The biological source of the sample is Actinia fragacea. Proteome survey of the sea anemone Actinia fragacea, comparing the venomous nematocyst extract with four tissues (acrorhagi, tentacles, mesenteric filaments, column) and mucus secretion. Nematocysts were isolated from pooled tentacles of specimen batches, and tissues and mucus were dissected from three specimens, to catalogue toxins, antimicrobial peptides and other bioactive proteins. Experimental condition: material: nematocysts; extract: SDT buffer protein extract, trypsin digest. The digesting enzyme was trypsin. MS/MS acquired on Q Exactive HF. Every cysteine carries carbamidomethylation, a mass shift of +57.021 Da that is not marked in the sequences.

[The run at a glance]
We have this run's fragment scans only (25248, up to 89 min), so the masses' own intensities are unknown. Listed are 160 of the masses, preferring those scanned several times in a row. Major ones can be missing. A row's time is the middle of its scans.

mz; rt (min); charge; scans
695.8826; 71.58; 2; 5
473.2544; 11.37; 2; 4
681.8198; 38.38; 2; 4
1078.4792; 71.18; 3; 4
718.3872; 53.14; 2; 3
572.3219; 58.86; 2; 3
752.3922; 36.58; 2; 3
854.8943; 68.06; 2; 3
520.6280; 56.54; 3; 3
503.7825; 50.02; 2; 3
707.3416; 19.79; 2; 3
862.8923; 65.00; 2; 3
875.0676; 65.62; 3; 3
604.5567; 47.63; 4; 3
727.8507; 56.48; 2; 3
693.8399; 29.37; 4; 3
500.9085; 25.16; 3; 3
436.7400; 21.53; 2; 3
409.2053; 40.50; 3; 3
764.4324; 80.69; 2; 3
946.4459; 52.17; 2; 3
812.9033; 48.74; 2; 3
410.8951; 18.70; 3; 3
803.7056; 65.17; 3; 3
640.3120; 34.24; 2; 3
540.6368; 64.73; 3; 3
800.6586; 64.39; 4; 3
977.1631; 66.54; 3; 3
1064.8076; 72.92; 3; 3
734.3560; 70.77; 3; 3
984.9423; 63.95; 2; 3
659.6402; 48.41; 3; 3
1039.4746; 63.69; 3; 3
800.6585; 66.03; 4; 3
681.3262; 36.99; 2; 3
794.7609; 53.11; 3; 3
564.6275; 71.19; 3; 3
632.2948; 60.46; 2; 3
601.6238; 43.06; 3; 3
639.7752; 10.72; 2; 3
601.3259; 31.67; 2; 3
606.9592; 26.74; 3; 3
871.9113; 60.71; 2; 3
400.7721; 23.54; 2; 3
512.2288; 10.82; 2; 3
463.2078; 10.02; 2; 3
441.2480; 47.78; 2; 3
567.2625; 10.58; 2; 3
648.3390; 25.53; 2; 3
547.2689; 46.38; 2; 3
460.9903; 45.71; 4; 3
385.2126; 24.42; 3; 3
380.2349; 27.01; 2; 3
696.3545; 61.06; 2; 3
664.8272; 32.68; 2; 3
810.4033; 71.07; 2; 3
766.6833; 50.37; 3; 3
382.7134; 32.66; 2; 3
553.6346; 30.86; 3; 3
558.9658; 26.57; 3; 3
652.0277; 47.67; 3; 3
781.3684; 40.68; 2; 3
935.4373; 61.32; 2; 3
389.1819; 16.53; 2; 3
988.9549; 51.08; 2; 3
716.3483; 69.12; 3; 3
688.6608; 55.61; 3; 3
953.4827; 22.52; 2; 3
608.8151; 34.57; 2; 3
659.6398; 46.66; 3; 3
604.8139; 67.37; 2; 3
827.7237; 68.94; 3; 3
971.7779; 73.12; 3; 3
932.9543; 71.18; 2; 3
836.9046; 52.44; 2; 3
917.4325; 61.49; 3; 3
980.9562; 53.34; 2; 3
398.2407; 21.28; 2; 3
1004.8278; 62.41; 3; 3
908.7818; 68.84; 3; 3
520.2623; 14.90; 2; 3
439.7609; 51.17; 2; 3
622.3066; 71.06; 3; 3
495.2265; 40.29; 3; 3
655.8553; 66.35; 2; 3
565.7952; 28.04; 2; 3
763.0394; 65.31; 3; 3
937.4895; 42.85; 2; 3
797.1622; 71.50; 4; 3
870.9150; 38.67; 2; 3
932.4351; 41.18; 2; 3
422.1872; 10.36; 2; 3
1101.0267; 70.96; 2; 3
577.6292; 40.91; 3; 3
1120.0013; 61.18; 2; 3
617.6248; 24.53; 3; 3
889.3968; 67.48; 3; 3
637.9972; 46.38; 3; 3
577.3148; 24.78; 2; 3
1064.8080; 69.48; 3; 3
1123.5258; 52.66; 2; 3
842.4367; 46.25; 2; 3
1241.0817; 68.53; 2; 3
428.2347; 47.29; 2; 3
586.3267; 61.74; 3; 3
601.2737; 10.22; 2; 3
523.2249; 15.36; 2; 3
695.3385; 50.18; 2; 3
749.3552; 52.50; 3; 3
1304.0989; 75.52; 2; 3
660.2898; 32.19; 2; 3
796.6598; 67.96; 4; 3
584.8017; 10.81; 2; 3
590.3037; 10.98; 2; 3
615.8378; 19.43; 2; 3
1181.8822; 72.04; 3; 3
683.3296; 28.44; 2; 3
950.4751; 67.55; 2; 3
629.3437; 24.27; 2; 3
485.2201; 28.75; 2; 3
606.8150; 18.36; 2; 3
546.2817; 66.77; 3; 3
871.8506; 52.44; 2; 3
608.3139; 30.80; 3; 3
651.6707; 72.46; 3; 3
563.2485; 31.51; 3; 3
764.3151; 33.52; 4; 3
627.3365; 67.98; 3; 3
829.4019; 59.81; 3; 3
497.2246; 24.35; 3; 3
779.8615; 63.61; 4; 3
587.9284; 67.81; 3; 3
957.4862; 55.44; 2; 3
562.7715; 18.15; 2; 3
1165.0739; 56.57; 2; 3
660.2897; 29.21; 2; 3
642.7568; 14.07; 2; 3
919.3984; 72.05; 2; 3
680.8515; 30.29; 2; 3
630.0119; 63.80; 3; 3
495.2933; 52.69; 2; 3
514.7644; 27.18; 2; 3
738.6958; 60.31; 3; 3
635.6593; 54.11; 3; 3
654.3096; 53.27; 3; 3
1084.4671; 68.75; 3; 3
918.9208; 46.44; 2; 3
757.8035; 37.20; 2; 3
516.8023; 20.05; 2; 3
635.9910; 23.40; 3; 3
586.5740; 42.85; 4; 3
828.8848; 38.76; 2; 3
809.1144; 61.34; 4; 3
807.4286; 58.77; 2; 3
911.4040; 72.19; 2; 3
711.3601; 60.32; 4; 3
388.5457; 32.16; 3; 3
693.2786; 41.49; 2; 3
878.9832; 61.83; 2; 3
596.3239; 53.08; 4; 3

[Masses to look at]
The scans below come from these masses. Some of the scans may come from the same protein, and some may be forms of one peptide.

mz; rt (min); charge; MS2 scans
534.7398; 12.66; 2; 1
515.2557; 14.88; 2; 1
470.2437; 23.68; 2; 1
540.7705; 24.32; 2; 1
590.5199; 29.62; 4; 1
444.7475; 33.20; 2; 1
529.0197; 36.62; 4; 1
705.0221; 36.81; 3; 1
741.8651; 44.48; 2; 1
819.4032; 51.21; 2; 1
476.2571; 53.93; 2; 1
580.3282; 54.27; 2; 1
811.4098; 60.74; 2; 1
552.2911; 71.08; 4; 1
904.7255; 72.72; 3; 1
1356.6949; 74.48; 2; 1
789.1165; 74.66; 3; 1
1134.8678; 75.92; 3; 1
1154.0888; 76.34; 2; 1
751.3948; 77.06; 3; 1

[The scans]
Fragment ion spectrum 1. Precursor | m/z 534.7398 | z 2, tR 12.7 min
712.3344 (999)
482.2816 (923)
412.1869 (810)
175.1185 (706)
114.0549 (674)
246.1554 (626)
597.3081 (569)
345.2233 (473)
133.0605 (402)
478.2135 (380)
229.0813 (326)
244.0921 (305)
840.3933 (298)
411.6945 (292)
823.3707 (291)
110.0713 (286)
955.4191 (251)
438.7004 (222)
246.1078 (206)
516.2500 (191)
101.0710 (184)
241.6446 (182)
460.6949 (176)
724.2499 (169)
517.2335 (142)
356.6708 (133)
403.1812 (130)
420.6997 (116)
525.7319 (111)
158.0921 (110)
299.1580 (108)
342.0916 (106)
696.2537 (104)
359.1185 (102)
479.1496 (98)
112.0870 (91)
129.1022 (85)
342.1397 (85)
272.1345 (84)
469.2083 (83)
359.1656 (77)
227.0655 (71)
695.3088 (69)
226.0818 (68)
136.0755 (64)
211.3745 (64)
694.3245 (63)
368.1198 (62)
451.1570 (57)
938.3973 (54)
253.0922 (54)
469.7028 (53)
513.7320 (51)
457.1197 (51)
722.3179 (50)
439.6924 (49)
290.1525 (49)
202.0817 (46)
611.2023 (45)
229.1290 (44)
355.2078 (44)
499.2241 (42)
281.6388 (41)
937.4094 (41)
Suggested sequence: unknown

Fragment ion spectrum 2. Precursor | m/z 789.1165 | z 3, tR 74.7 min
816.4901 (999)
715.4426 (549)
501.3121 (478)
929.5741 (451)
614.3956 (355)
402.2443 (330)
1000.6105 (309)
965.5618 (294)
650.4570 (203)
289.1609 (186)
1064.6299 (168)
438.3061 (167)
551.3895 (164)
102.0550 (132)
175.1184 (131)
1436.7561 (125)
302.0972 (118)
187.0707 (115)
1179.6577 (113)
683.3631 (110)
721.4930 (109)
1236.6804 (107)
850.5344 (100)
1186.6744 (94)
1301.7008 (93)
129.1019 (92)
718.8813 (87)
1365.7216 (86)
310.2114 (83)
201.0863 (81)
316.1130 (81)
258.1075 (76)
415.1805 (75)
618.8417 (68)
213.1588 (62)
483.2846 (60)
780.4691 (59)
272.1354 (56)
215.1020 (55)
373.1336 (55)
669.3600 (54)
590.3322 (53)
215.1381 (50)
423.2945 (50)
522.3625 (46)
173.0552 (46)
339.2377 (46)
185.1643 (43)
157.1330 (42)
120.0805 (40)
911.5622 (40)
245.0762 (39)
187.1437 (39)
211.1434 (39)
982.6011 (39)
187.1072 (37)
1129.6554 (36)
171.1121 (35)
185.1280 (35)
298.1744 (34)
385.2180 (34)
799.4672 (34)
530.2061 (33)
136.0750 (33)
Suggested sequence: KPLVIVAEDVDGEALTTLVLNR
Chance of being right: 0.99
Assigned peaks:
| m/z | ion |
|---|---|
| 102.0550 | immonium E |
| 157.1330 | internal AL-CO |
| 171.1121 | internal VA |
| 173.0552 | internal DG |
| 175.1184 | y1+ |
| 185.1280 | internal AL |
| 185.1643 | internal LV-CO |
| 187.0707 | internal GE |
| 187.1072 | internal DV-CO |
| 187.1437 | internal LT-CO |
| 201.0863 | internal AE |
| 211.1434 | b4-NH3++ |
| 213.1588 | internal LV |
| 215.1020 | internal DV |
| 215.1381 | internal LT |
| 245.0762 | internal ED |
| 258.1075 | internal GEA |
| 272.1354 | y2-NH3+ |
| 289.1609 | y2+ |
| 302.0972 | internal DGE |
| 310.2114 | internal PLV |
| 316.1130 | internal AED |
| 339.2377 | b3+ |
| 373.1336 | internal DGEA |
| 385.2180 | y3-NH3+ |
| 402.2443 | y3+ |
| 415.1805 | internal VAED |
| 423.2945 | internal PLVI |
| 438.3061 | b4+ |
| 483.2846 | b9++ |
| 501.3121 | y4+ |
| 522.3625 | internal PLVIV |
| 551.3895 | b5+ |
| 590.3322 | b11++ |
| 614.3956 | y5+ |
| 618.8417 | b12++ |
| 650.4570 | b6+ |
| 683.3631 | b13++ |
| 715.4426 | y6+ |
| 718.8813 | b14++ |
| 721.4930 | b7+ |
| 799.4672 | y7-NH3+ |
| 816.4901 | y7+ |
| 850.5344 | b8+ |
| 911.5622 | y8-H2O+ |
| 929.5741 | y8+ |
| 965.5618 | b9+ |
| 982.6011 | y9-H2O+ |
| 1000.6105 | y9+ |
| 1064.6299 | b10+ |
| 1129.6554 | y10+ |
| 1179.6577 | b11+ |
| 1186.6744 | y11+ |
| 1236.6804 | b12+ |
| 1301.7008 | y12+ |
| 1365.7216 | b13+ |
| 1436.7561 | b14+ |

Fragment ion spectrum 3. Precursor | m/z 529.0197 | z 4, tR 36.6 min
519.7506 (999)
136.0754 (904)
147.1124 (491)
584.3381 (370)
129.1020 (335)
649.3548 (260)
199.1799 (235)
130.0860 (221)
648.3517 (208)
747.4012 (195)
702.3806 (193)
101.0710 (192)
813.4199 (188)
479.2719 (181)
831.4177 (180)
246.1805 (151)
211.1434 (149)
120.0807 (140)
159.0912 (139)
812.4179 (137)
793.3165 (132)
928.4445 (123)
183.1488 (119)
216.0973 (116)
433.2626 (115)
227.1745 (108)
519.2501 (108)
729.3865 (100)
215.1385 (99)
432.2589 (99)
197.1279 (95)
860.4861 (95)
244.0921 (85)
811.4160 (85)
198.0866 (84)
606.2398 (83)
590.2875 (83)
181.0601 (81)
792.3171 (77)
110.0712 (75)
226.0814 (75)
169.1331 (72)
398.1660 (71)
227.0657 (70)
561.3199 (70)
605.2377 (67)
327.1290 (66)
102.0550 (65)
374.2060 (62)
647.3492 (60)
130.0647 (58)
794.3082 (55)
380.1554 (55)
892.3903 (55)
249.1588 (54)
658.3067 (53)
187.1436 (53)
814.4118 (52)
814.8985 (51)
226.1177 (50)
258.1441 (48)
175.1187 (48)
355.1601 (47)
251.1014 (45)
Suggested sequence: NEKLPQAQEEVKEWEQK
Chance of being right: 0.90
Assigned peaks:
| m/z | ion |
|---|---|
| 101.0710 | immonium Q |
| 102.0550 | immonium E |
| 129.1020 | y1-H2O+ |
| 130.0860 | y1-NH3+ |
| 147.1124 | y1+ |
| 159.0912 | immonium W |
| 216.0973 | a2+ |
| 226.0814 | b2-H2O+ |
| 227.0657 | b2-NH3+ |
| 244.0921 | b2+ |
| 258.1441 | y2-NH3+ |
| 355.1601 | b3-NH3+ |
| 590.2875 | y4+ |
| 658.3067 | y10-NH3++ |
| 814.8985 | y13++ |

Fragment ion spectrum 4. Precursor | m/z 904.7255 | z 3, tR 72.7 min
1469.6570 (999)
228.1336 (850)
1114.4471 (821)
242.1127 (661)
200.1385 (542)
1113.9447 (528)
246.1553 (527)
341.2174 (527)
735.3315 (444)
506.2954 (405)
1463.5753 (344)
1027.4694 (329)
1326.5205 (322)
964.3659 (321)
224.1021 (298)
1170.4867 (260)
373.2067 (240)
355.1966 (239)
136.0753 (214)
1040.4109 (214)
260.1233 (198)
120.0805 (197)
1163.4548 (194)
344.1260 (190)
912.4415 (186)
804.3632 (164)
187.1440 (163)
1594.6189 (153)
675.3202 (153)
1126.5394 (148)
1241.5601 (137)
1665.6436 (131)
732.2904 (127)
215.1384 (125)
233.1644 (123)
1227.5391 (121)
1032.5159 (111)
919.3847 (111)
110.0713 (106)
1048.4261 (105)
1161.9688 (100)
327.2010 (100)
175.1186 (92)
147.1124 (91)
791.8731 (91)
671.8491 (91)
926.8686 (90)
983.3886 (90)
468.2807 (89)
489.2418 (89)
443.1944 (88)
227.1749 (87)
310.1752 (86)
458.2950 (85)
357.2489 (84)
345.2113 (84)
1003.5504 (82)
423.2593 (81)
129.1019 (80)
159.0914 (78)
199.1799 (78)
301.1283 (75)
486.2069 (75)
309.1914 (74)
Suggested sequence: GTTLLFNNWAMHYDEDEWQN(deam)AR
Chance of being right: 0.95
Assigned peaks:
| m/z | ion |
|---|---|
| 110.0713 | immonium H |
| 120.0805 | immonium F |
| 136.0753 | immonium Y |
| 159.0914 | immonium W |
| 175.1186 | y1+ |
| 187.1440 | internal TL-CO |
| 199.1799 | internal LL-CO |
| 215.1384 | internal TL |
| 227.1749 | internal LL |
| 242.1127 | b3-H2O+ |
| 246.1553 | y2+ |
| 260.1233 | b3+ |
| 301.1283 | internal NW |
| 345.2113 | a4+ |
| 355.1966 | b4-H2O+ |
| 373.2067 | b4+ |
| 468.2807 | b5-H2O+ |
| 486.2069 | internal NNWA |
| 489.2418 | y4+ |
| 675.3202 | y5+ |
| 732.2904 | y11++ |
| 804.3632 | y6+ |
| 919.3847 | y7+ |
| 983.3886 | y15++ |
| 1040.4109 | y16++ |
| 1048.4261 | y8+ |
| 1113.9447 | y17++ |
| 1114.4471 | y17++ 13C |
| 1161.9688 | y18-NH3++ |
| 1163.4548 | y9+ |
| 1170.4867 | y18++ |
| 1326.5205 | y10+ |
| 1463.5753 | y11+ |
| 1594.6189 | y12+ |
| 1665.6436 | y13+ |

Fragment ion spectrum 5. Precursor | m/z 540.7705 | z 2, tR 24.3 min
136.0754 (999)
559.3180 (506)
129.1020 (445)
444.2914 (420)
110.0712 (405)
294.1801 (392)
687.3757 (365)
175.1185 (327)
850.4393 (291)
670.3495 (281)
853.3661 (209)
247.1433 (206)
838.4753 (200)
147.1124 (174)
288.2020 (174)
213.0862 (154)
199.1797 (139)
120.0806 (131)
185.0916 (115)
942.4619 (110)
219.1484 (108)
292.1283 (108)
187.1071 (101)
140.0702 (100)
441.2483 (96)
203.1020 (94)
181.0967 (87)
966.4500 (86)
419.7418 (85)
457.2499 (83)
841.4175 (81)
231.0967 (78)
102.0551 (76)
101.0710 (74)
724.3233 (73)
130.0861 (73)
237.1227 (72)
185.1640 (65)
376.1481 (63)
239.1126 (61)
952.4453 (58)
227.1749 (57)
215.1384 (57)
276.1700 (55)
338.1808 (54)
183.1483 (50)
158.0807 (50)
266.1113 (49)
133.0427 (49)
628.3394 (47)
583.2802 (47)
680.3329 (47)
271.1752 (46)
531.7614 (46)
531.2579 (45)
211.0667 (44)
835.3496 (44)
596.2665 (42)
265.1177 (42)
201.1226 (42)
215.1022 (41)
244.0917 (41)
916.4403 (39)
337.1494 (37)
Suggested sequence: ETYQDGVIR
Chance of being right: 0.98
Assigned peaks:
| m/z | ion |
|---|---|
| 101.0710 | immonium Q |
| 102.0551 | a1+ |
| 136.0754 | immonium Y |
| 175.1185 | y1+ |
| 203.1020 | a2+ |
| 213.0862 | b2-H2O+ |
| 231.0967 | b2+ |
| 237.1227 | internal TY-CO |
| 244.0917 | internal QD |
| 265.1177 | internal TY |
| 271.1752 | y2-NH3+ |
| 288.2020 | y2+ |
| 292.1283 | internal YQ |
| 376.1481 | b3-H2O+ |
| 444.2914 | y4+ |
| 531.7614 | precursor-H2O++ |
| 559.3180 | y5+ |
| 670.3495 | y6-NH3+ |
| 687.3757 | y6+ |
| 850.4393 | y7+ |

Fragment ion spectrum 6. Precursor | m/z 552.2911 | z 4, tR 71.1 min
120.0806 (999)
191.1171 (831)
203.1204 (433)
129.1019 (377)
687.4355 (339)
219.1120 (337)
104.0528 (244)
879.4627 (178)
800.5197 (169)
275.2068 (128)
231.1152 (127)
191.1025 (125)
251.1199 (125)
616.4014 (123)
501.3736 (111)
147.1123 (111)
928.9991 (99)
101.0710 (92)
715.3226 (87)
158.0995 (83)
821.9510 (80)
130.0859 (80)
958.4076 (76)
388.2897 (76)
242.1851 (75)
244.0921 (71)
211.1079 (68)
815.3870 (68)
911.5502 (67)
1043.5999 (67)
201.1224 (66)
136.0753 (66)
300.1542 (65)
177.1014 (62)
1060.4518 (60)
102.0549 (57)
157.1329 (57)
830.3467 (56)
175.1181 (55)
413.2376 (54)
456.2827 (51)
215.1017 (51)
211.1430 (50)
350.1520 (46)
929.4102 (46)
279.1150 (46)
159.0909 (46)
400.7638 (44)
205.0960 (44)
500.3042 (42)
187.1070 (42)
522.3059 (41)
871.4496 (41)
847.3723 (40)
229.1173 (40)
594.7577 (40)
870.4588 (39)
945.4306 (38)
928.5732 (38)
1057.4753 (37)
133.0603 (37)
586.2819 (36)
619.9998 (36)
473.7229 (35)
Suggested sequence: no peptide assigned

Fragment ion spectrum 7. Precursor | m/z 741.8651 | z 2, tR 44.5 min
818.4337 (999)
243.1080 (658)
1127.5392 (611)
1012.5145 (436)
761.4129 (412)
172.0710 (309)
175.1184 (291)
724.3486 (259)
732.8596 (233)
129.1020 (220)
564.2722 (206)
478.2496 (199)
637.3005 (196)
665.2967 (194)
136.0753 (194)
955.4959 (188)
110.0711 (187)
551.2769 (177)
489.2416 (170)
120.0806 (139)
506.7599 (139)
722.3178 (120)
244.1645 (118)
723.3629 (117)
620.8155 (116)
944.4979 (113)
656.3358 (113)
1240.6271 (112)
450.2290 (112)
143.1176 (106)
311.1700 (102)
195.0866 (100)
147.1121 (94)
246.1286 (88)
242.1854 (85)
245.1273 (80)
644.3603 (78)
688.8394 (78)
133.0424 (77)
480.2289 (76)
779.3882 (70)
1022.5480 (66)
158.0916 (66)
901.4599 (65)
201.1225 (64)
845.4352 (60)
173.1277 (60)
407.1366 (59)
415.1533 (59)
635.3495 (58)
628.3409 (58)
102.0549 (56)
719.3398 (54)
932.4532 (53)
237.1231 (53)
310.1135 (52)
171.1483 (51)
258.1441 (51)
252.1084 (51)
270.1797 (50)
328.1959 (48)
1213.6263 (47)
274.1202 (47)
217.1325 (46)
Suggested sequence: GNAIDGHGPITSSTR
Chance of being right: 0.99
Assigned peaks:
| m/z | ion |
|---|---|
| 110.0711 | immonium H |
| 158.0916 | y1-NH3+ |
| 172.0710 | b2+ |
| 175.1184 | y1+ |
| 195.0866 | internal GH |
| 243.1080 | b3+ |
| 252.1084 | internal GHG |
| 310.1135 | internal DGH |
| 450.2290 | y4+ |
| 478.2496 | y9++ |
| 506.7599 | y10++ |
| 551.2769 | y5+ |
| 564.2722 | y11++ |
| 620.8155 | y12++ |
| 637.3005 | a7+ |
| 656.3358 | y13++ |
| 665.2967 | b7+ |
| 722.3178 | b8+ |
| 732.8596 | precursor-H2O++ |
| 761.4129 | y7+ |
| 818.4337 | y8+ |
| 932.4532 | b10+ |
| 955.4959 | y9+ |
| 1012.5145 | y10+ |
| 1127.5392 | y11+ |
| 1240.6271 | y12+ |

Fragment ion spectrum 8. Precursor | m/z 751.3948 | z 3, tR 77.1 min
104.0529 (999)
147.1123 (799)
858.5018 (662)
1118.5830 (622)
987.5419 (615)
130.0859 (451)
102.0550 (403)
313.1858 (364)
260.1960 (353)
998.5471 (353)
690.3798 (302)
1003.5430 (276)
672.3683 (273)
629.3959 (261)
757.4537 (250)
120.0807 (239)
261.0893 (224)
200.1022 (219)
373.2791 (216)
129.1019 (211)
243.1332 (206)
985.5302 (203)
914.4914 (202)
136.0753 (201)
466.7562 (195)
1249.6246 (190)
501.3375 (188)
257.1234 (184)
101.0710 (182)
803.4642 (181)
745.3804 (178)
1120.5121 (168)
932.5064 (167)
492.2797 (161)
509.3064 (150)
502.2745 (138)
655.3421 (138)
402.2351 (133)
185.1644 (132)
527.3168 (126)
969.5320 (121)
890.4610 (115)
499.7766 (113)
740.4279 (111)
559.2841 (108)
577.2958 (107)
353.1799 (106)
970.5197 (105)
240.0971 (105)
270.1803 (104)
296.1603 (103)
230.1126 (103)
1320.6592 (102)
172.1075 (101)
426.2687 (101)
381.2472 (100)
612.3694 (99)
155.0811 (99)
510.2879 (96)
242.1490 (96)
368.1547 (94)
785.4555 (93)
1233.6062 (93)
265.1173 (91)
Suggested sequence: QAIITYLEAMMETQQQLIK
Chance of being right: 0.99
Assigned peaks:
| m/z | ion |
|---|---|
| 101.0710 | a1+ |
| 102.0550 | immonium E |
| 104.0529 | immonium M |
| 129.1019 | y1-H2O+ |
| 130.0859 | y1-NH3+ |
| 136.0753 | immonium Y |
| 147.1123 | y1+ |
| 172.1075 | a2+ |
| 200.1022 | b2+ |
| 230.1126 | internal TQ |
| 242.1490 | internal QL |
| 243.1332 | internal LE |
| 257.1234 | internal QQ |
| 260.1960 | y2+ |
| 261.0893 | internal ME |
| 265.1173 | internal TY |
| 296.1603 | b3-NH3+ |
| 313.1858 | b3+ |
| 373.2791 | y3+ |
| 426.2687 | b4+ |
| 501.3375 | y4+ |
| 509.3064 | b5-H2O+ |
| 510.2879 | b5-NH3+ |
| 527.3168 | b5+ |
| 612.3694 | y5-NH3+ |
| 629.3959 | y5+ |
| 672.3683 | b6-H2O+ |
| 690.3798 | b6+ |
| 740.4279 | y6-NH3+ |
| 745.3804 | precursor-H2O+++ |
| 757.4537 | y6+ |
| 785.4555 | b7-H2O+ |
| 803.4642 | b7+ |
| 858.5018 | y7+ |
| 914.4914 | b8-H2O+ |
| 932.5064 | b8+ |
| 969.5320 | y8-H2O+ |
| 970.5197 | y8-NH3+ |
| 985.5302 | b9-H2O+ |
| 987.5419 | y8+ |
| 1003.5430 | b9+ |
| 1118.5830 | y9+ |
| 1249.6246 | y10+ |
| 1320.6592 | y11+ |

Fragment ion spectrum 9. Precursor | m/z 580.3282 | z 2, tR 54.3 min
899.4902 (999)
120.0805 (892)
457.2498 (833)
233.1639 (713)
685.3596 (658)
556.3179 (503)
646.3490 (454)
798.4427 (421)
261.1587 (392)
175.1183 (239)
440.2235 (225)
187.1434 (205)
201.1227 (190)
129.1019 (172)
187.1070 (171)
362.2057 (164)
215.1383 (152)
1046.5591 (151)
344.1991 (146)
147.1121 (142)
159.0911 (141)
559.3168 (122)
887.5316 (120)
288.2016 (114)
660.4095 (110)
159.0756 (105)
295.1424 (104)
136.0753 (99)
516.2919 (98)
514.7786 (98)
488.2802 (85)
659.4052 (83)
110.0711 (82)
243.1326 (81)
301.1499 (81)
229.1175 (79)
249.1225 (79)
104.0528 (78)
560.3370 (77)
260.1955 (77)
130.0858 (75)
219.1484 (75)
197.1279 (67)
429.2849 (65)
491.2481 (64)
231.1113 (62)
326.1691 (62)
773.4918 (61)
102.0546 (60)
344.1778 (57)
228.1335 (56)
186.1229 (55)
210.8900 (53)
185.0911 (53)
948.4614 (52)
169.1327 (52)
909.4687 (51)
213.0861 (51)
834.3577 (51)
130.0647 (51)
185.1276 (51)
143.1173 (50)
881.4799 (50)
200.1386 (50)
Suggested sequence: IFTLEVPGQR
Chance of being right: 0.99
Assigned peaks:
| m/z | ion |
|---|---|
| 102.0546 | immonium E |
| 120.0805 | immonium F |
| 169.1327 | internal VP-CO |
| 175.1183 | y1+ |
| 187.1434 | internal TL-CO |
| 197.1279 | internal VP |
| 201.1227 | internal EV-CO |
| 215.1383 | internal TL |
| 229.1175 | internal EV |
| 231.1113 | internal FT-H2O |
| 233.1639 | a2+ |
| 243.1326 | internal LE |
| 249.1225 | internal FT |
| 261.1587 | b2+ |
| 326.1691 | internal EVP |
| 344.1778 | internal TLE |
| 344.1991 | b3-H2O+ |
| 362.2057 | b3+ |
| 440.2235 | y4-NH3+ |
| 457.2498 | y4+ |
| 491.2481 | internal FTLE |
| 514.7786 | y9-H2O++ |
| 556.3179 | y5+ |
| 685.3596 | y6+ |
| 798.4427 | y7+ |
| 881.4799 | y8-H2O+ |
| 899.4902 | y8+ |
| 1046.5591 | y9+ |

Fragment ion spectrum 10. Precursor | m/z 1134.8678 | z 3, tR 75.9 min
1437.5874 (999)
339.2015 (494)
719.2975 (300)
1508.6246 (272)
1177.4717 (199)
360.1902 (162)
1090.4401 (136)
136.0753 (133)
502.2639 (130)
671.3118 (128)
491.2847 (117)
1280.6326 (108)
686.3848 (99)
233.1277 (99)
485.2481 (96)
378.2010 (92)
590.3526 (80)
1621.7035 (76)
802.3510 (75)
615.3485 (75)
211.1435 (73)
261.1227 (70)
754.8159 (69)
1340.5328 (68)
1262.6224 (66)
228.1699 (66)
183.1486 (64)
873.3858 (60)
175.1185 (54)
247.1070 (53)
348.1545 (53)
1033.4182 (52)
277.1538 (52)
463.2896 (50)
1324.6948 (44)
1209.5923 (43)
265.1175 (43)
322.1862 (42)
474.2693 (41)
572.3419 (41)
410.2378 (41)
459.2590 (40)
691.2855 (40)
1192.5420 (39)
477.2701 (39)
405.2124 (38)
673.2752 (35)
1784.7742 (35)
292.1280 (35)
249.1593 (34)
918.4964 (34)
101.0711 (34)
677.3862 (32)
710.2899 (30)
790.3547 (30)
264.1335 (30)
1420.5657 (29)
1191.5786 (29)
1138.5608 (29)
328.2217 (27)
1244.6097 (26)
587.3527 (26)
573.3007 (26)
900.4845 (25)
Suggested sequence: YTIIVSSTASDAAPLQYLAPYSGCAMGEYFR
Chance of being right: 0.99
Assigned peaks:
| m/z | ion |
|---|---|
| 101.0711 | immonium Q |
| 136.0753 | immonium Y |
| 175.1185 | y1+ |
| 183.1486 | internal PL-CO |
| 211.1435 | internal PL |
| 233.1277 | internal PY-CO |
| 247.1070 | b2-H2O+ |
| 249.1593 | internal YL-CO |
| 261.1227 | internal PY |
| 264.1335 | internal QY-CO |
| 265.1175 | b2+ |
| 277.1538 | internal YL |
| 292.1280 | internal QY |
| 322.1862 | y2+ |
| 328.2217 | internal TII |
| 339.2015 | internal PLQ |
| 348.1545 | internal PYS |
| 360.1902 | b3-H2O+ |
| 378.2010 | b3+ |
| 405.2124 | internal LQY |
| 410.2378 | internal APLQ |
| 463.2896 | a4+ |
| 485.2481 | y3+ |
| 491.2847 | b4+ |
| 502.2639 | internal PLQY |
| 572.3419 | b5-H2O+ |
| 590.3526 | b5+ |
| 615.3485 | internal PLQYL |
| 671.3118 | y5+ |
| 677.3862 | b6+ |
| 686.3848 | internal PLQYLA |
| 710.2899 | y12-H2O++ |
| 719.2975 | y12++ |
| 754.8159 | y13++ |
| 802.3510 | y6+ |
| 873.3858 | y7+ |
| 918.4964 | b9-H2O+ |
| 1033.4182 | y8+ |
| 1090.4401 | y9+ |
| 1138.5608 | b11+ |
| 1177.4717 | y10+ |
| 1191.5786 | b12-H2O+ |
| 1209.5923 | b12+ |
| 1262.6224 | b13-H2O+ |
| 1280.6326 | b13+ |
| 1340.5328 | y11+ |
| 1420.5657 | y12-NH3+ |
| 1437.5874 | y12+ |
| 1508.6246 | y13+ |
| 1621.7035 | y14+ |
| 1784.7742 | y15+ |

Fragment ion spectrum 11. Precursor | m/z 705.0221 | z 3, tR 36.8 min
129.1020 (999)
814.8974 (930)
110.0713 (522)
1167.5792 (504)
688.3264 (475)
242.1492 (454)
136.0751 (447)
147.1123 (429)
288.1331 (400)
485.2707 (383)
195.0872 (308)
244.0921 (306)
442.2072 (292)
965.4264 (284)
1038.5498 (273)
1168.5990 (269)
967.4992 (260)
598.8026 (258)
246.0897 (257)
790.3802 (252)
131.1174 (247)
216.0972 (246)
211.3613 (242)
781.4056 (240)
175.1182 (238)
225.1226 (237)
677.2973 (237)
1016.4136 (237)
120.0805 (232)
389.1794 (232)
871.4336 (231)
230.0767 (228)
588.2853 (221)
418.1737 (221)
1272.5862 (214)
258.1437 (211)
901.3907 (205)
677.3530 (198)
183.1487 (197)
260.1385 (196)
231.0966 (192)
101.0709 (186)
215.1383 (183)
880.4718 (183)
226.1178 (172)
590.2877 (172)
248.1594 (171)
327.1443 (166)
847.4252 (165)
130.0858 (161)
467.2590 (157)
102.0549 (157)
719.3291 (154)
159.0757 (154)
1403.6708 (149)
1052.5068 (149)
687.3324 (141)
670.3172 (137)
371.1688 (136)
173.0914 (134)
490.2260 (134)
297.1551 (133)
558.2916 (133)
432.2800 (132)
The same neutral mass as scan 3, at another charge and at about the same time. The peaks in common include that scan's b2+, y1+, y4+ and y13++.
Suggested sequence: NEKLPQAQEEVKEWEQK
Chance of being right: 0.99
Assigned peaks:
| m/z | ion |
|---|---|
| 101.0709 | immonium Q |
| 102.0549 | immonium E |
| 129.1020 | y1-H2O+ |
| 130.0858 | y1-NH3+ |
| 147.1123 | y1+ |
| 216.0972 | a2+ |
| 244.0921 | b2+ |
| 258.1437 | y2-NH3+ |
| 297.1551 | internal PQA |
| 467.2590 | b4-H2O+ |
| 485.2707 | b4+ |
| 590.2877 | y4+ |
| 719.3291 | y5+ |
| 781.4056 | b7+ |
| 814.8974 | y13++ |
| 847.4252 | y6+ |
| 871.4336 | y14++ |
| 1167.5792 | b10+ |
| 1403.6708 | y11+ |

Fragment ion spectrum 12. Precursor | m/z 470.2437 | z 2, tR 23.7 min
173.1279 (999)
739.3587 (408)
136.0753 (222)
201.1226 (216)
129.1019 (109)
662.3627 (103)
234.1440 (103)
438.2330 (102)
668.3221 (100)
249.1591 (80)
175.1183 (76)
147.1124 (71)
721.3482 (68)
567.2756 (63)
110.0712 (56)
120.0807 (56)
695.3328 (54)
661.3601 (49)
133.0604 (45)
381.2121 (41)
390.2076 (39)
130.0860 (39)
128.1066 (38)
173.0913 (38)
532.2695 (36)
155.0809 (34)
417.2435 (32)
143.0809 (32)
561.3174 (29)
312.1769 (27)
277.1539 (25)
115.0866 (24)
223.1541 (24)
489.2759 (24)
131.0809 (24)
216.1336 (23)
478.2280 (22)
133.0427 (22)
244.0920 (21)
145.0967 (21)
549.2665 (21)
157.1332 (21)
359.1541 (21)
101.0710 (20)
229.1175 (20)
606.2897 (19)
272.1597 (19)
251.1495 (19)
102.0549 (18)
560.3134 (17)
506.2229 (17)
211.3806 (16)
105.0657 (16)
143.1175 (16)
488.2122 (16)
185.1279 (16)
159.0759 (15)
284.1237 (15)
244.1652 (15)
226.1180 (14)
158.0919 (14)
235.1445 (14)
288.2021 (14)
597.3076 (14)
Suggested sequence: SIATEGFSK
Chance of being right: 0.99
Assigned peaks:
| m/z | ion |
|---|---|
| 102.0549 | immonium E |
| 120.0807 | immonium F |
| 129.1019 | y1-H2O+ |
| 130.0860 | y1-NH3+ |
| 145.0967 | internal AT-CO |
| 147.1124 | y1+ |
| 155.0809 | internal AT-H2O |
| 157.1332 | internal IA-CO |
| 173.0913 | internal AT |
| 173.1279 | a2+ |
| 185.1279 | internal IA |
| 201.1226 | b2+ |
| 216.1336 | y2-H2O+ |
| 234.1440 | y2+ |
| 235.1445 | y2+ 13C |
| 244.1652 | a3+ |
| 272.1597 | b3+ |
| 359.1541 | internal ATEG |
| 381.2121 | y3+ |
| 438.2330 | y4+ |
| 549.2665 | y5-H2O+ |
| 567.2756 | y5+ |
| 668.3221 | y6+ |
| 721.3482 | y7-H2O+ |
| 739.3587 | y7+ |
Looks chimeric with: YLTAVGTGR/2 at m/z 469.26, with y1+ 175.1183, b2+ 277.1539, y4+ 390.2076, y5+ 489.2759, y6+ 560.3134, y7+ 661.3601

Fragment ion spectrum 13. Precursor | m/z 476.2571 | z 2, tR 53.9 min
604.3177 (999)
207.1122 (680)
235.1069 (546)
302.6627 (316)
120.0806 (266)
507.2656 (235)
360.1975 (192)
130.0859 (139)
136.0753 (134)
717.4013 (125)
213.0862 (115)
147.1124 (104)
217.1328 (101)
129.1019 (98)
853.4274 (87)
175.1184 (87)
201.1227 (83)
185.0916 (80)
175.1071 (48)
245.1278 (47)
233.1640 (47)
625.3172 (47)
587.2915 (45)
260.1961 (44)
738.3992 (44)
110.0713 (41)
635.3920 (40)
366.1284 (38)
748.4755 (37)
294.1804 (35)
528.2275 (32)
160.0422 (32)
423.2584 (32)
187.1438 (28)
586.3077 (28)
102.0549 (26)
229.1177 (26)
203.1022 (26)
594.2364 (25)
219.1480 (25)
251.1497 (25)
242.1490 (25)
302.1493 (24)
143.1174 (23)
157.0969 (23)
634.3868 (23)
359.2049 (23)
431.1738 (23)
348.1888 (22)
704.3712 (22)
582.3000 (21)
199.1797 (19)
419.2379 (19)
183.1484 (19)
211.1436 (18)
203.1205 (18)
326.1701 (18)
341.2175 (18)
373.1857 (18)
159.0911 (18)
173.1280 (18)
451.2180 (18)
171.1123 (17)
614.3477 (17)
Suggested sequence: SFLPFGAGR
Chance of being right: 0.99
Assigned peaks:
| m/z | ion |
|---|---|
| 120.0806 | immonium F |
| 175.1184 | y1+ |
| 183.1484 | internal LP-CO |
| 207.1122 | a2+ |
| 211.1436 | internal LP |
| 217.1328 | internal PF-CO |
| 235.1069 | b2+ |
| 245.1278 | internal PF |
| 302.1493 | internal PFG |
| 302.6627 | y6++ |
| 348.1888 | b3+ |
| 359.2049 | y7++ |
| 360.1975 | y4+ |
| 373.1857 | internal PFGA |
| 507.2656 | y5+ |
| 587.2915 | y6-NH3+ |
| 604.3177 | y6+ |
| 717.4013 | y7+ |

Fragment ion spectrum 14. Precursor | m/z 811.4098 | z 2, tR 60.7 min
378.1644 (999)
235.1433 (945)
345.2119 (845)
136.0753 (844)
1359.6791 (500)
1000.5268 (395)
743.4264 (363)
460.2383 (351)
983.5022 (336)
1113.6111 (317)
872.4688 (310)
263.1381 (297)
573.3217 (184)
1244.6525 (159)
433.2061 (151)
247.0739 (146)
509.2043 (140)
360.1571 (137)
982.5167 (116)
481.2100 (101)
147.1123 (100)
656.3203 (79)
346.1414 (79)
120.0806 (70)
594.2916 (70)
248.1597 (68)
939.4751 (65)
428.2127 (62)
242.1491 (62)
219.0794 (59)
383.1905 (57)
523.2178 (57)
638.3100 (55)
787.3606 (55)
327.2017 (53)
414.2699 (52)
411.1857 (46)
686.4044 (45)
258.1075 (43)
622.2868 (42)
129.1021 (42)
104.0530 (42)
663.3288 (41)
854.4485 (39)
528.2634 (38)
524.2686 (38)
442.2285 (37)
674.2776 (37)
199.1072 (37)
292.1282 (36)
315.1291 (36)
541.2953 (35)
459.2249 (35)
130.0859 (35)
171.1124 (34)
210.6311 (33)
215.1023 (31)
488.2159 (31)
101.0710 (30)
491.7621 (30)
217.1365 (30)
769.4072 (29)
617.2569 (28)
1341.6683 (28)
Suggested sequence: YVDMIQEGIIDPTK
Chance of being right: 0.99
Assigned peaks:
| m/z | ion |
|---|---|
| 101.0710 | immonium Q |
| 104.0530 | immonium M |
| 129.1021 | y1-H2O+ |
| 130.0859 | y1-NH3+ |
| 136.0753 | immonium Y |
| 147.1123 | y1+ |
| 171.1124 | internal GI |
| 199.1072 | internal PT |
| 215.1023 | internal VD |
| 219.0794 | internal DM-CO |
| 235.1433 | a2+ |
| 242.1491 | internal IQ |
| 247.0739 | internal DM |
| 248.1597 | y2+ |
| 258.1075 | internal QE |
| 263.1381 | b2+ |
| 315.1291 | internal QEG |
| 327.2017 | y3-H2O+ |
| 345.2119 | y3+ |
| 346.1414 | internal VDM |
| 360.1571 | b3-H2O+ |
| 378.1644 | b3+ |
| 428.2127 | internal IQEG |
| 442.2285 | y4-H2O+ |
| 459.2249 | internal VDMI |
| 460.2383 | y4+ |
| 481.2100 | a4+ |
| 488.2159 | internal DMIQ |
| 491.7621 | y9-H2O++ |
| 509.2043 | b4+ |
| 573.3217 | y5+ |
| 594.2916 | a5+ |
| 622.2868 | b5+ |
| 686.4044 | y6+ |
| 743.4264 | y7+ |
| 872.4688 | y8+ |
| 982.5167 | y9-H2O+ |
| 983.5022 | y9-NH3+ |
| 1000.5268 | y9+ |
| 1113.6111 | y10+ |
| 1244.6525 | y11+ |
| 1341.6683 | y12-H2O+ |
| 1359.6791 | y12+ |

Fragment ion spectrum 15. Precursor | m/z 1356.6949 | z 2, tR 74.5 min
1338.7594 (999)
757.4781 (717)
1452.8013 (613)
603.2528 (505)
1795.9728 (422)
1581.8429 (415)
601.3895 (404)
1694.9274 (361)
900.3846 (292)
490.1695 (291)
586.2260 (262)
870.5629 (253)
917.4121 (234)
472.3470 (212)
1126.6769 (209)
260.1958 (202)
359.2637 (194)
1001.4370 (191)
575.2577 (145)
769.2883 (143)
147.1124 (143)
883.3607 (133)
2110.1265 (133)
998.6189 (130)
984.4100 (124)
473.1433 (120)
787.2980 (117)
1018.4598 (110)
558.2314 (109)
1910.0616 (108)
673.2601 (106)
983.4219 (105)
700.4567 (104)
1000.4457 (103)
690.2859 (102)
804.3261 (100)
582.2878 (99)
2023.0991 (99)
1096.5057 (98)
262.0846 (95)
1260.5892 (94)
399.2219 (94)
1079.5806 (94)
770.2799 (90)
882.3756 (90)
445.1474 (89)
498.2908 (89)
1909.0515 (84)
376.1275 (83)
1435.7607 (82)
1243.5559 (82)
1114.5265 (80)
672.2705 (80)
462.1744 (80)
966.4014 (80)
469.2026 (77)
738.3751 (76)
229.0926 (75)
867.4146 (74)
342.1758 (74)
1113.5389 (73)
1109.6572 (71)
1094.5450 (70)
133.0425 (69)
Suggested sequence: CTNNLTNLTLDNPDQQIGVELVIK
Chance of being right: 0.99
Assigned peaks:
| m/z | ion |
|---|---|
| 133.0425 | a1+ |
| 147.1124 | y1+ |
| 229.0926 | internal NN |
| 260.1958 | y2+ |
| 262.0846 | b2+ |
| 342.1758 | internal NNL |
| 359.2637 | y3+ |
| 376.1275 | b3+ |
| 399.2219 | internal IGVE |
| 462.1744 | a4+ |
| 469.2026 | internal PDQQ |
| 472.3470 | y4+ |
| 473.1433 | b4-NH3+ |
| 490.1695 | b4+ |
| 575.2577 | a5+ |
| 582.2878 | internal PDQQI |
| 586.2260 | b5-NH3+ |
| 601.3895 | y5+ |
| 603.2528 | b5+ |
| 700.4567 | y6+ |
| 757.4781 | y7+ |
| 870.5629 | y8+ |
| 998.6189 | y9+ |
| 1109.6572 | y10-NH3+ |
| 1126.6769 | y10+ |
| 1243.5559 | b11-NH3+ |
| 1260.5892 | b11+ |
| 1338.7594 | y12+ |
| 1435.7607 | y13-NH3+ |
| 1452.8013 | y13+ |
| 2110.1265 | y19+ |

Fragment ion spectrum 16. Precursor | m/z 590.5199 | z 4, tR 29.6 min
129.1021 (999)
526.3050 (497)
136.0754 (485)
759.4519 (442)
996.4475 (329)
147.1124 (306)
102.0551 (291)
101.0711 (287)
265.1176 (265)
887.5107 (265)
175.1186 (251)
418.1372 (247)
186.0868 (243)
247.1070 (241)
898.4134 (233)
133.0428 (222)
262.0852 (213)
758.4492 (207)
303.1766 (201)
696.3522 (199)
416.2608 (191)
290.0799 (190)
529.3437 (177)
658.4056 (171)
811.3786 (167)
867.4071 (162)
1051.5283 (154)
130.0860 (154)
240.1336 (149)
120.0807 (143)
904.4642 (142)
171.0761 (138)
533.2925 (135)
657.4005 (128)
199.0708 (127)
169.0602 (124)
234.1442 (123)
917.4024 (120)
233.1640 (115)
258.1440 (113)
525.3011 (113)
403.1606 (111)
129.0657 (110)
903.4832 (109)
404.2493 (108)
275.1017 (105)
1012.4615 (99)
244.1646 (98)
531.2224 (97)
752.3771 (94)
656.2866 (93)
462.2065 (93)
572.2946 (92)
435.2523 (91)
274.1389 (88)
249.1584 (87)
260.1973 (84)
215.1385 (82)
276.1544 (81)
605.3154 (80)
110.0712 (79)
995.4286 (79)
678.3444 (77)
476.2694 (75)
Suggested sequence: CEQIKEELESTNSDYEKEK
Chance of being right: 0.99
Assigned peaks:
| m/z | ion |
|---|---|
| 101.0711 | immonium Q |
| 102.0551 | immonium E |
| 129.1021 | y1-H2O+ |
| 130.0860 | y1-NH3+ |
| 133.0428 | a1+ |
| 136.0754 | immonium Y |
| 147.1124 | y1+ |
| 258.1440 | y2-H2O+ |
| 262.0852 | a2+ |
| 276.1544 | y2+ |
| 290.0799 | b2+ |
| 404.2493 | y3+ |
| 418.1372 | b3+ |
| 531.2224 | b4+ |
| 533.2925 | y4+ |
| 656.2866 | y11-H2O++ |
| 678.3444 | y5-H2O+ |
| 696.3522 | y5+ |
| 811.3786 | y6+ |
| 898.4134 | y7+ |
| 917.4024 | b7+ |
| 995.4286 | y8-NH3+ |
| 1012.4615 | y8+ |
Looks chimeric with: GQEDFEEISK/2 at m/z 591.27, with b2+ 186.0868, y2+ 234.1442, y4+ 476.2694, y5+ 605.3154, y6+ 752.3771, y7+ 867.4071, y8+ 996.4475

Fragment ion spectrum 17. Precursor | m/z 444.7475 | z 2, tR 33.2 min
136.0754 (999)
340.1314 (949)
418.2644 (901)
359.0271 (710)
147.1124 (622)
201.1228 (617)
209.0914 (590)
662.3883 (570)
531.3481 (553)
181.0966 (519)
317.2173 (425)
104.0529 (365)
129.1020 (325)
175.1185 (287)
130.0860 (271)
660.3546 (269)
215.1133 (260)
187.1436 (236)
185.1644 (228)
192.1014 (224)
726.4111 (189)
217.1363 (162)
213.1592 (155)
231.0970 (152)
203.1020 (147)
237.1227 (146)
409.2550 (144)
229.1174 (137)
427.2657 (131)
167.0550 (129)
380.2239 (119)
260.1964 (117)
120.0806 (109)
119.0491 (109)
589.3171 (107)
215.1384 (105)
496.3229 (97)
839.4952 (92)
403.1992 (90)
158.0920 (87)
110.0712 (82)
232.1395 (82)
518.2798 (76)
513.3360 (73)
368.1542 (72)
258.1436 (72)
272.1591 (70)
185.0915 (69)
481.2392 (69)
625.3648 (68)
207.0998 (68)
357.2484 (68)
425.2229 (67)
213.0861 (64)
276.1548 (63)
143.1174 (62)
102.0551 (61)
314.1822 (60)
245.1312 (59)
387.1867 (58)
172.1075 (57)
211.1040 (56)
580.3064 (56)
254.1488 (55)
Suggested sequence: EPMLTGIK
Chance of being right: 0.99
Assigned peaks:
| m/z | ion |
|---|---|
| 102.0551 | a1+ |
| 104.0529 | immonium M |
| 129.1020 | y1-H2O+ |
| 130.0860 | y1-NH3+ |
| 147.1124 | y1+ |
| 187.1436 | internal LT-CO |
| 201.1228 | y4-NH3++ |
| 209.0914 | b2-H2O+ |
| 215.1384 | internal LT |
| 217.1363 | internal ML-CO |
| 245.1312 | internal ML |
| 254.1488 | internal LTG-H2O |
| 260.1964 | y2+ |
| 272.1591 | internal LTG |
| 317.2173 | y3+ |
| 340.1314 | b3-H2O+ |
| 380.2239 | y7++ |
| 403.1992 | internal MLTG |
| 418.2644 | y4+ |
| 513.3360 | y5-H2O+ |
| 531.3481 | y5+ |
| 662.3883 | y6+ |

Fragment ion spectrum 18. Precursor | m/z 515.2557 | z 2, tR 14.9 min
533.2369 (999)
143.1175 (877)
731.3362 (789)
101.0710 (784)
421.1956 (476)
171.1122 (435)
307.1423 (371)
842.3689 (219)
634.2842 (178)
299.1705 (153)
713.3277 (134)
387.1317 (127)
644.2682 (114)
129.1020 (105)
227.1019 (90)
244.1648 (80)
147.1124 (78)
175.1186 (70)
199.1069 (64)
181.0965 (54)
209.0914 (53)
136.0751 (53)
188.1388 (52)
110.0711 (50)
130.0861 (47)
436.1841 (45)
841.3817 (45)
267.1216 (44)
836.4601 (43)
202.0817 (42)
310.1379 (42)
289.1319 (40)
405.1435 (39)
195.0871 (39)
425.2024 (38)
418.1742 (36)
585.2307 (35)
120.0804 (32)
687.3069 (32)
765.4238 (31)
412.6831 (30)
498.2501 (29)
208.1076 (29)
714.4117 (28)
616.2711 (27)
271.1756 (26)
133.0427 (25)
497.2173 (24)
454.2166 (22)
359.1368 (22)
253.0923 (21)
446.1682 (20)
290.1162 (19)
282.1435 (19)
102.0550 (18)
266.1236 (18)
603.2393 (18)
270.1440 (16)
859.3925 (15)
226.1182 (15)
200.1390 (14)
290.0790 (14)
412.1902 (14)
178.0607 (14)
Suggested sequence: GIQPTPECK
Chance of being right: 0.99
Assigned peaks:
| m/z | ion |
|---|---|
| 101.0710 | immonium Q |
| 102.0550 | immonium E |
| 129.1020 | y1-H2O+ |
| 130.0861 | y1-NH3+ |
| 133.0427 | immonium C(cam) |
| 143.1175 | a2+ |
| 147.1124 | y1+ |
| 171.1122 | b2+ |
| 181.0965 | internal PT-H2O |
| 199.1069 | internal PT |
| 209.0914 | internal PE-H2O |
| 226.1182 | internal QP |
| 227.1019 | internal PE |
| 267.1216 | y4++ |
| 271.1756 | a3+ |
| 282.1435 | b3-NH3+ |
| 289.1319 | y2-H2O+ |
| 290.0790 | internal EC |
| 290.1162 | y2-NH3+ |
| 299.1705 | b3+ |
| 307.1423 | y2+ |
| 387.1317 | internal PEC |
| 418.1742 | y3-H2O+ |
| 421.1956 | y7-H2O++ |
| 425.2024 | internal PTPE |
| 436.1841 | y3+ |
| 533.2369 | y4+ |
| 585.2307 | internal PTPEC |
| 616.2711 | y5-H2O+ |
| 634.2842 | y5+ |
| 713.3277 | y6-H2O+ |
| 731.3362 | y6+ |
| 841.3817 | y7-H2O+ |
| 842.3689 | y7-NH3+ |
| 859.3925 | y7+ |

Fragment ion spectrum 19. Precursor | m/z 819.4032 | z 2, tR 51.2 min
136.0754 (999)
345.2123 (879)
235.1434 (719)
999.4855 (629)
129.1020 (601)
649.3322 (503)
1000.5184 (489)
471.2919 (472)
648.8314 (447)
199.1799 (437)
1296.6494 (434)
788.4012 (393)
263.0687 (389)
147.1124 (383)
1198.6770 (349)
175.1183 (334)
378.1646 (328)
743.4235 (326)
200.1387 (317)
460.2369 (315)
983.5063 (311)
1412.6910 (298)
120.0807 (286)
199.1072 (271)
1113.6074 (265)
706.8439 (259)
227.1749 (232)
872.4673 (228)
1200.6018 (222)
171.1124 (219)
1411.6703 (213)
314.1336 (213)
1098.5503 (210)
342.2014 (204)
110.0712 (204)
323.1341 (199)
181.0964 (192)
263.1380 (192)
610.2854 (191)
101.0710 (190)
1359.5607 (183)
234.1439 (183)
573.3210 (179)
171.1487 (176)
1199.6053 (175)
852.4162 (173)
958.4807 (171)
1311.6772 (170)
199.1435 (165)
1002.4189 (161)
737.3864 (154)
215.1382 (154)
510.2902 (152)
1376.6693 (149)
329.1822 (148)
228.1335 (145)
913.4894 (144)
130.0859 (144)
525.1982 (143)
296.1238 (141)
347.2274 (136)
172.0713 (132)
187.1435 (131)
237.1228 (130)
Compared with scan 14, this peptide measures about 15.99 Da heavier. Shared peaks include that scan's y1+, y3+, y4+, y5+, y7+, y8+, y9+ and y10+. Shifted by that mass: that scan's b4+ to 525.1982.
Suggested sequence: YVDM(ox)IQEGIIDPTK
Chance of being right: 0.90
Assigned peaks:
| m/z | ion |
|---|---|
| 101.0710 | immonium Q |
| 129.1020 | y1-H2O+ |
| 130.0859 | y1-NH3+ |
| 136.0754 | immonium Y |
| 147.1124 | y1+ |
| 235.1434 | a2+ |
| 263.1380 | b2+ |
| 296.1238 | internal DPT-H2O |
| 314.1336 | internal DPT |
| 342.2014 | internal IID |
| 345.2123 | y3+ |
| 378.1646 | b3+ |
| 460.2369 | y4+ |
| 525.1982 | b4+ |
| 573.3210 | y5+ |
| 743.4235 | y7+ |
| 872.4673 | y8+ |
| 983.5063 | y9-NH3+ |
| 1000.5184 | y9+ |
| 1113.6074 | y10+ |
| 1311.6772 | y12-CH4SO+ |

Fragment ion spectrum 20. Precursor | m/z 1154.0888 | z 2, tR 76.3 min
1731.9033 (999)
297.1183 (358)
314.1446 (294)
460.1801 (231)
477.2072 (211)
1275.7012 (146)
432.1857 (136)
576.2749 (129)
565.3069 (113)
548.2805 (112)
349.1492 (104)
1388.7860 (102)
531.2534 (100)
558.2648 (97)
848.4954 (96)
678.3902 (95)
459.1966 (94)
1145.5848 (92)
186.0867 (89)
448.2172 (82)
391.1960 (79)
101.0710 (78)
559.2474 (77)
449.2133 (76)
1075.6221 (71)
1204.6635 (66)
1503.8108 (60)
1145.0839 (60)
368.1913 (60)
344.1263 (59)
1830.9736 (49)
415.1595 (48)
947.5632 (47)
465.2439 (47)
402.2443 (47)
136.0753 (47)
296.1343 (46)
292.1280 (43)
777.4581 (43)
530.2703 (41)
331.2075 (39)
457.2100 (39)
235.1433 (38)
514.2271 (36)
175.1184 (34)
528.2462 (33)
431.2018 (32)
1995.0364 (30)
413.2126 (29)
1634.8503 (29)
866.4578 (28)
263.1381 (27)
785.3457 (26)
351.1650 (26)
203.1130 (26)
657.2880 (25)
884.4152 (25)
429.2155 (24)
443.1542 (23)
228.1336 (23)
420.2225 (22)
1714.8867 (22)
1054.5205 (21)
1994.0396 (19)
Suggested sequence: QGQYVPMDIAEQVAVIYAGVR
Chance of being right: 0.99
Assigned peaks:
| m/z | ion |
|---|---|
| 101.0710 | a1+ |
| 136.0753 | immonium Y |
| 175.1184 | y1+ |
| 186.0867 | b2+ |
| 228.1336 | internal QV |
| 235.1433 | internal YV-CO |
| 263.1381 | internal YV |
| 292.1280 | internal QY |
| 296.1343 | b3-H2O+ |
| 297.1183 | b3-NH3+ |
| 314.1446 | b3+ |
| 331.2075 | y3+ |
| 344.1263 | internal PMD |
| 349.1492 | internal GQY |
| 391.1960 | internal QYV |
| 402.2443 | y4+ |
| 448.2172 | internal GQYV |
| 449.2133 | a4+ |
| 457.2100 | internal PMDI |
| 459.1966 | b4-H2O+ |
| 460.1801 | b4-NH3+ |
| 477.2072 | b4+ |
| 528.2462 | internal PMDIA |
| 548.2805 | y5-NH3+ |
| 558.2648 | b5-H2O+ |
| 559.2474 | b5-NH3+ |
| 565.3069 | y5+ |
| 576.2749 | b5+ |
| 657.2880 | internal PMDIAE |
| 678.3902 | y6+ |
| 777.4581 | y7+ |
| 848.4954 | y8+ |
| 866.4578 | y16++ |
| 947.5632 | y9+ |
| 1075.6221 | y10+ |
| 1145.0839 | precursor-H2O++ |
| 1145.5848 | precursor-NH3++ |
| 1204.6635 | y11+ |
| 1275.7012 | y12+ |
| 1388.7860 | y13+ |
| 1503.8108 | y14+ |
| 1634.8503 | y15+ |
| 1714.8867 | y16-NH3+ |
| 1731.9033 | y16+ |
| 1830.9736 | y17+ |
| 1994.0396 | y18+ |
| 1995.0364 | y18+ 13C |

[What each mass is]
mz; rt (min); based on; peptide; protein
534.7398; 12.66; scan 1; unknown; -
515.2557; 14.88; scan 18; GIQPTPECK; Cathepsin B-like (A0A6P8HVF3)
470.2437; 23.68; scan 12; SIATEGFSK; 60 kDa heat shock protein, mitochondrial-like (A0A6P8HZE9)
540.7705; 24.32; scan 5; ETYQDGVIR; Steroid 21-hydroxylase (A0A6P8IWE2)
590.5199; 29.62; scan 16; CEQIKEELESTNSDYEKEK; 60 kDa heat shock protein, mitochondrial-like (A0A6P8HZE9)
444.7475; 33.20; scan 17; EPMLTGIK; ATP synthase subunit alpha (A0A6P8ICY6)
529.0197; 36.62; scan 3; NEKLPQAQEEVKEWEQK; Sorting nexin-2 (A0A6P8IA27)
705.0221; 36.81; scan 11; NEKLPQAQEEVKEWEQK; Sorting nexin-2 (A0A6P8IA27)
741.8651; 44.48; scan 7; GNAIDGHGPITSSTR; ATP synthase subunit alpha (A0A6P8ICY6)
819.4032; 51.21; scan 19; YVDM(ox)IQEGIIDPTK; 60 kDa heat shock protein, mitochondrial-like (A0A6P8HZE9)
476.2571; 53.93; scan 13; SFLPFGAGR; Steroid 21-hydroxylase (A0A6P8IWE2)
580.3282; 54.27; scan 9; IFTLEVPGQR; Steroid 21-hydroxylase (A0A6P8IWE2)
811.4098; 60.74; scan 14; YVDMIQEGIIDPTK; 60 kDa heat shock protein, mitochondrial-like (A0A6P8HZE9)
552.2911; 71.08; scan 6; unknown; -
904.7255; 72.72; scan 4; GTTLLFNNWAMHYDEDEWQN(deam)AR; Steroid 21-hydroxylase (A0A6P8IWE2)
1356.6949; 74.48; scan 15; CTNNLTNLTLDNPDQQIGVELVIK; 60 kDa heat shock protein, mitochondrial-like (A0A6P8HZE9)
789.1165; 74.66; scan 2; KPLVIVAEDVDGEALTTLVLNR; 60 kDa heat shock protein, mitochondrial-like (A0A6P8HZE9)
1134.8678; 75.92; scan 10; YTIIVSSTASDAAPLQYLAPYSGCAMGEYFR; ATP synthase subunit alpha (A0A6P8ICY6)
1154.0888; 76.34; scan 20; QGQYVPMDIAEQVAVIYAGVR; ATP synthase subunit alpha (A0A6P8ICY6)
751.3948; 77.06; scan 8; QAIITYLEAMMETQQQLIK; Sorting nexin-2 (A0A6P8IA27)

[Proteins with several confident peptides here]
- Scans 2, 12, 14, 15, 16 and 19: 5 peptides of 60 kDa heat shock protein, mitochondrial-like (LOC116296731, A0A6P8HZE9, Actinia tenebrosa). These scans cover residues 131-139, 278-299, 380-398, 456-479 and 519-532 of its 585 residues.
- Scans 3, 8 and 11: 2 peptides of Sorting nexin-2 (LOC116297462, A0A6P8IA27, Actinia tenebrosa). These scans cover residues 414-430 and 462-480 of its 493 residues.
- Scans 4, 5, 9 and 13: 4 peptides of Steroid 21-hydroxylase (LOC116305619, A0A6P8IWE2, Actinia tenebrosa). These scans cover residues 67-76, 253-261, 387-408 and 430-438 of its 496 residues.
- Scans 7, 10, 17 and 20: 4 peptides of ATP synthase subunit alpha (LOC116299282, A0A6P8ICY6, Actinia tenebrosa). These scans cover residues 157-171, 189-196, 273-303 and 475-495 of its 554 residues.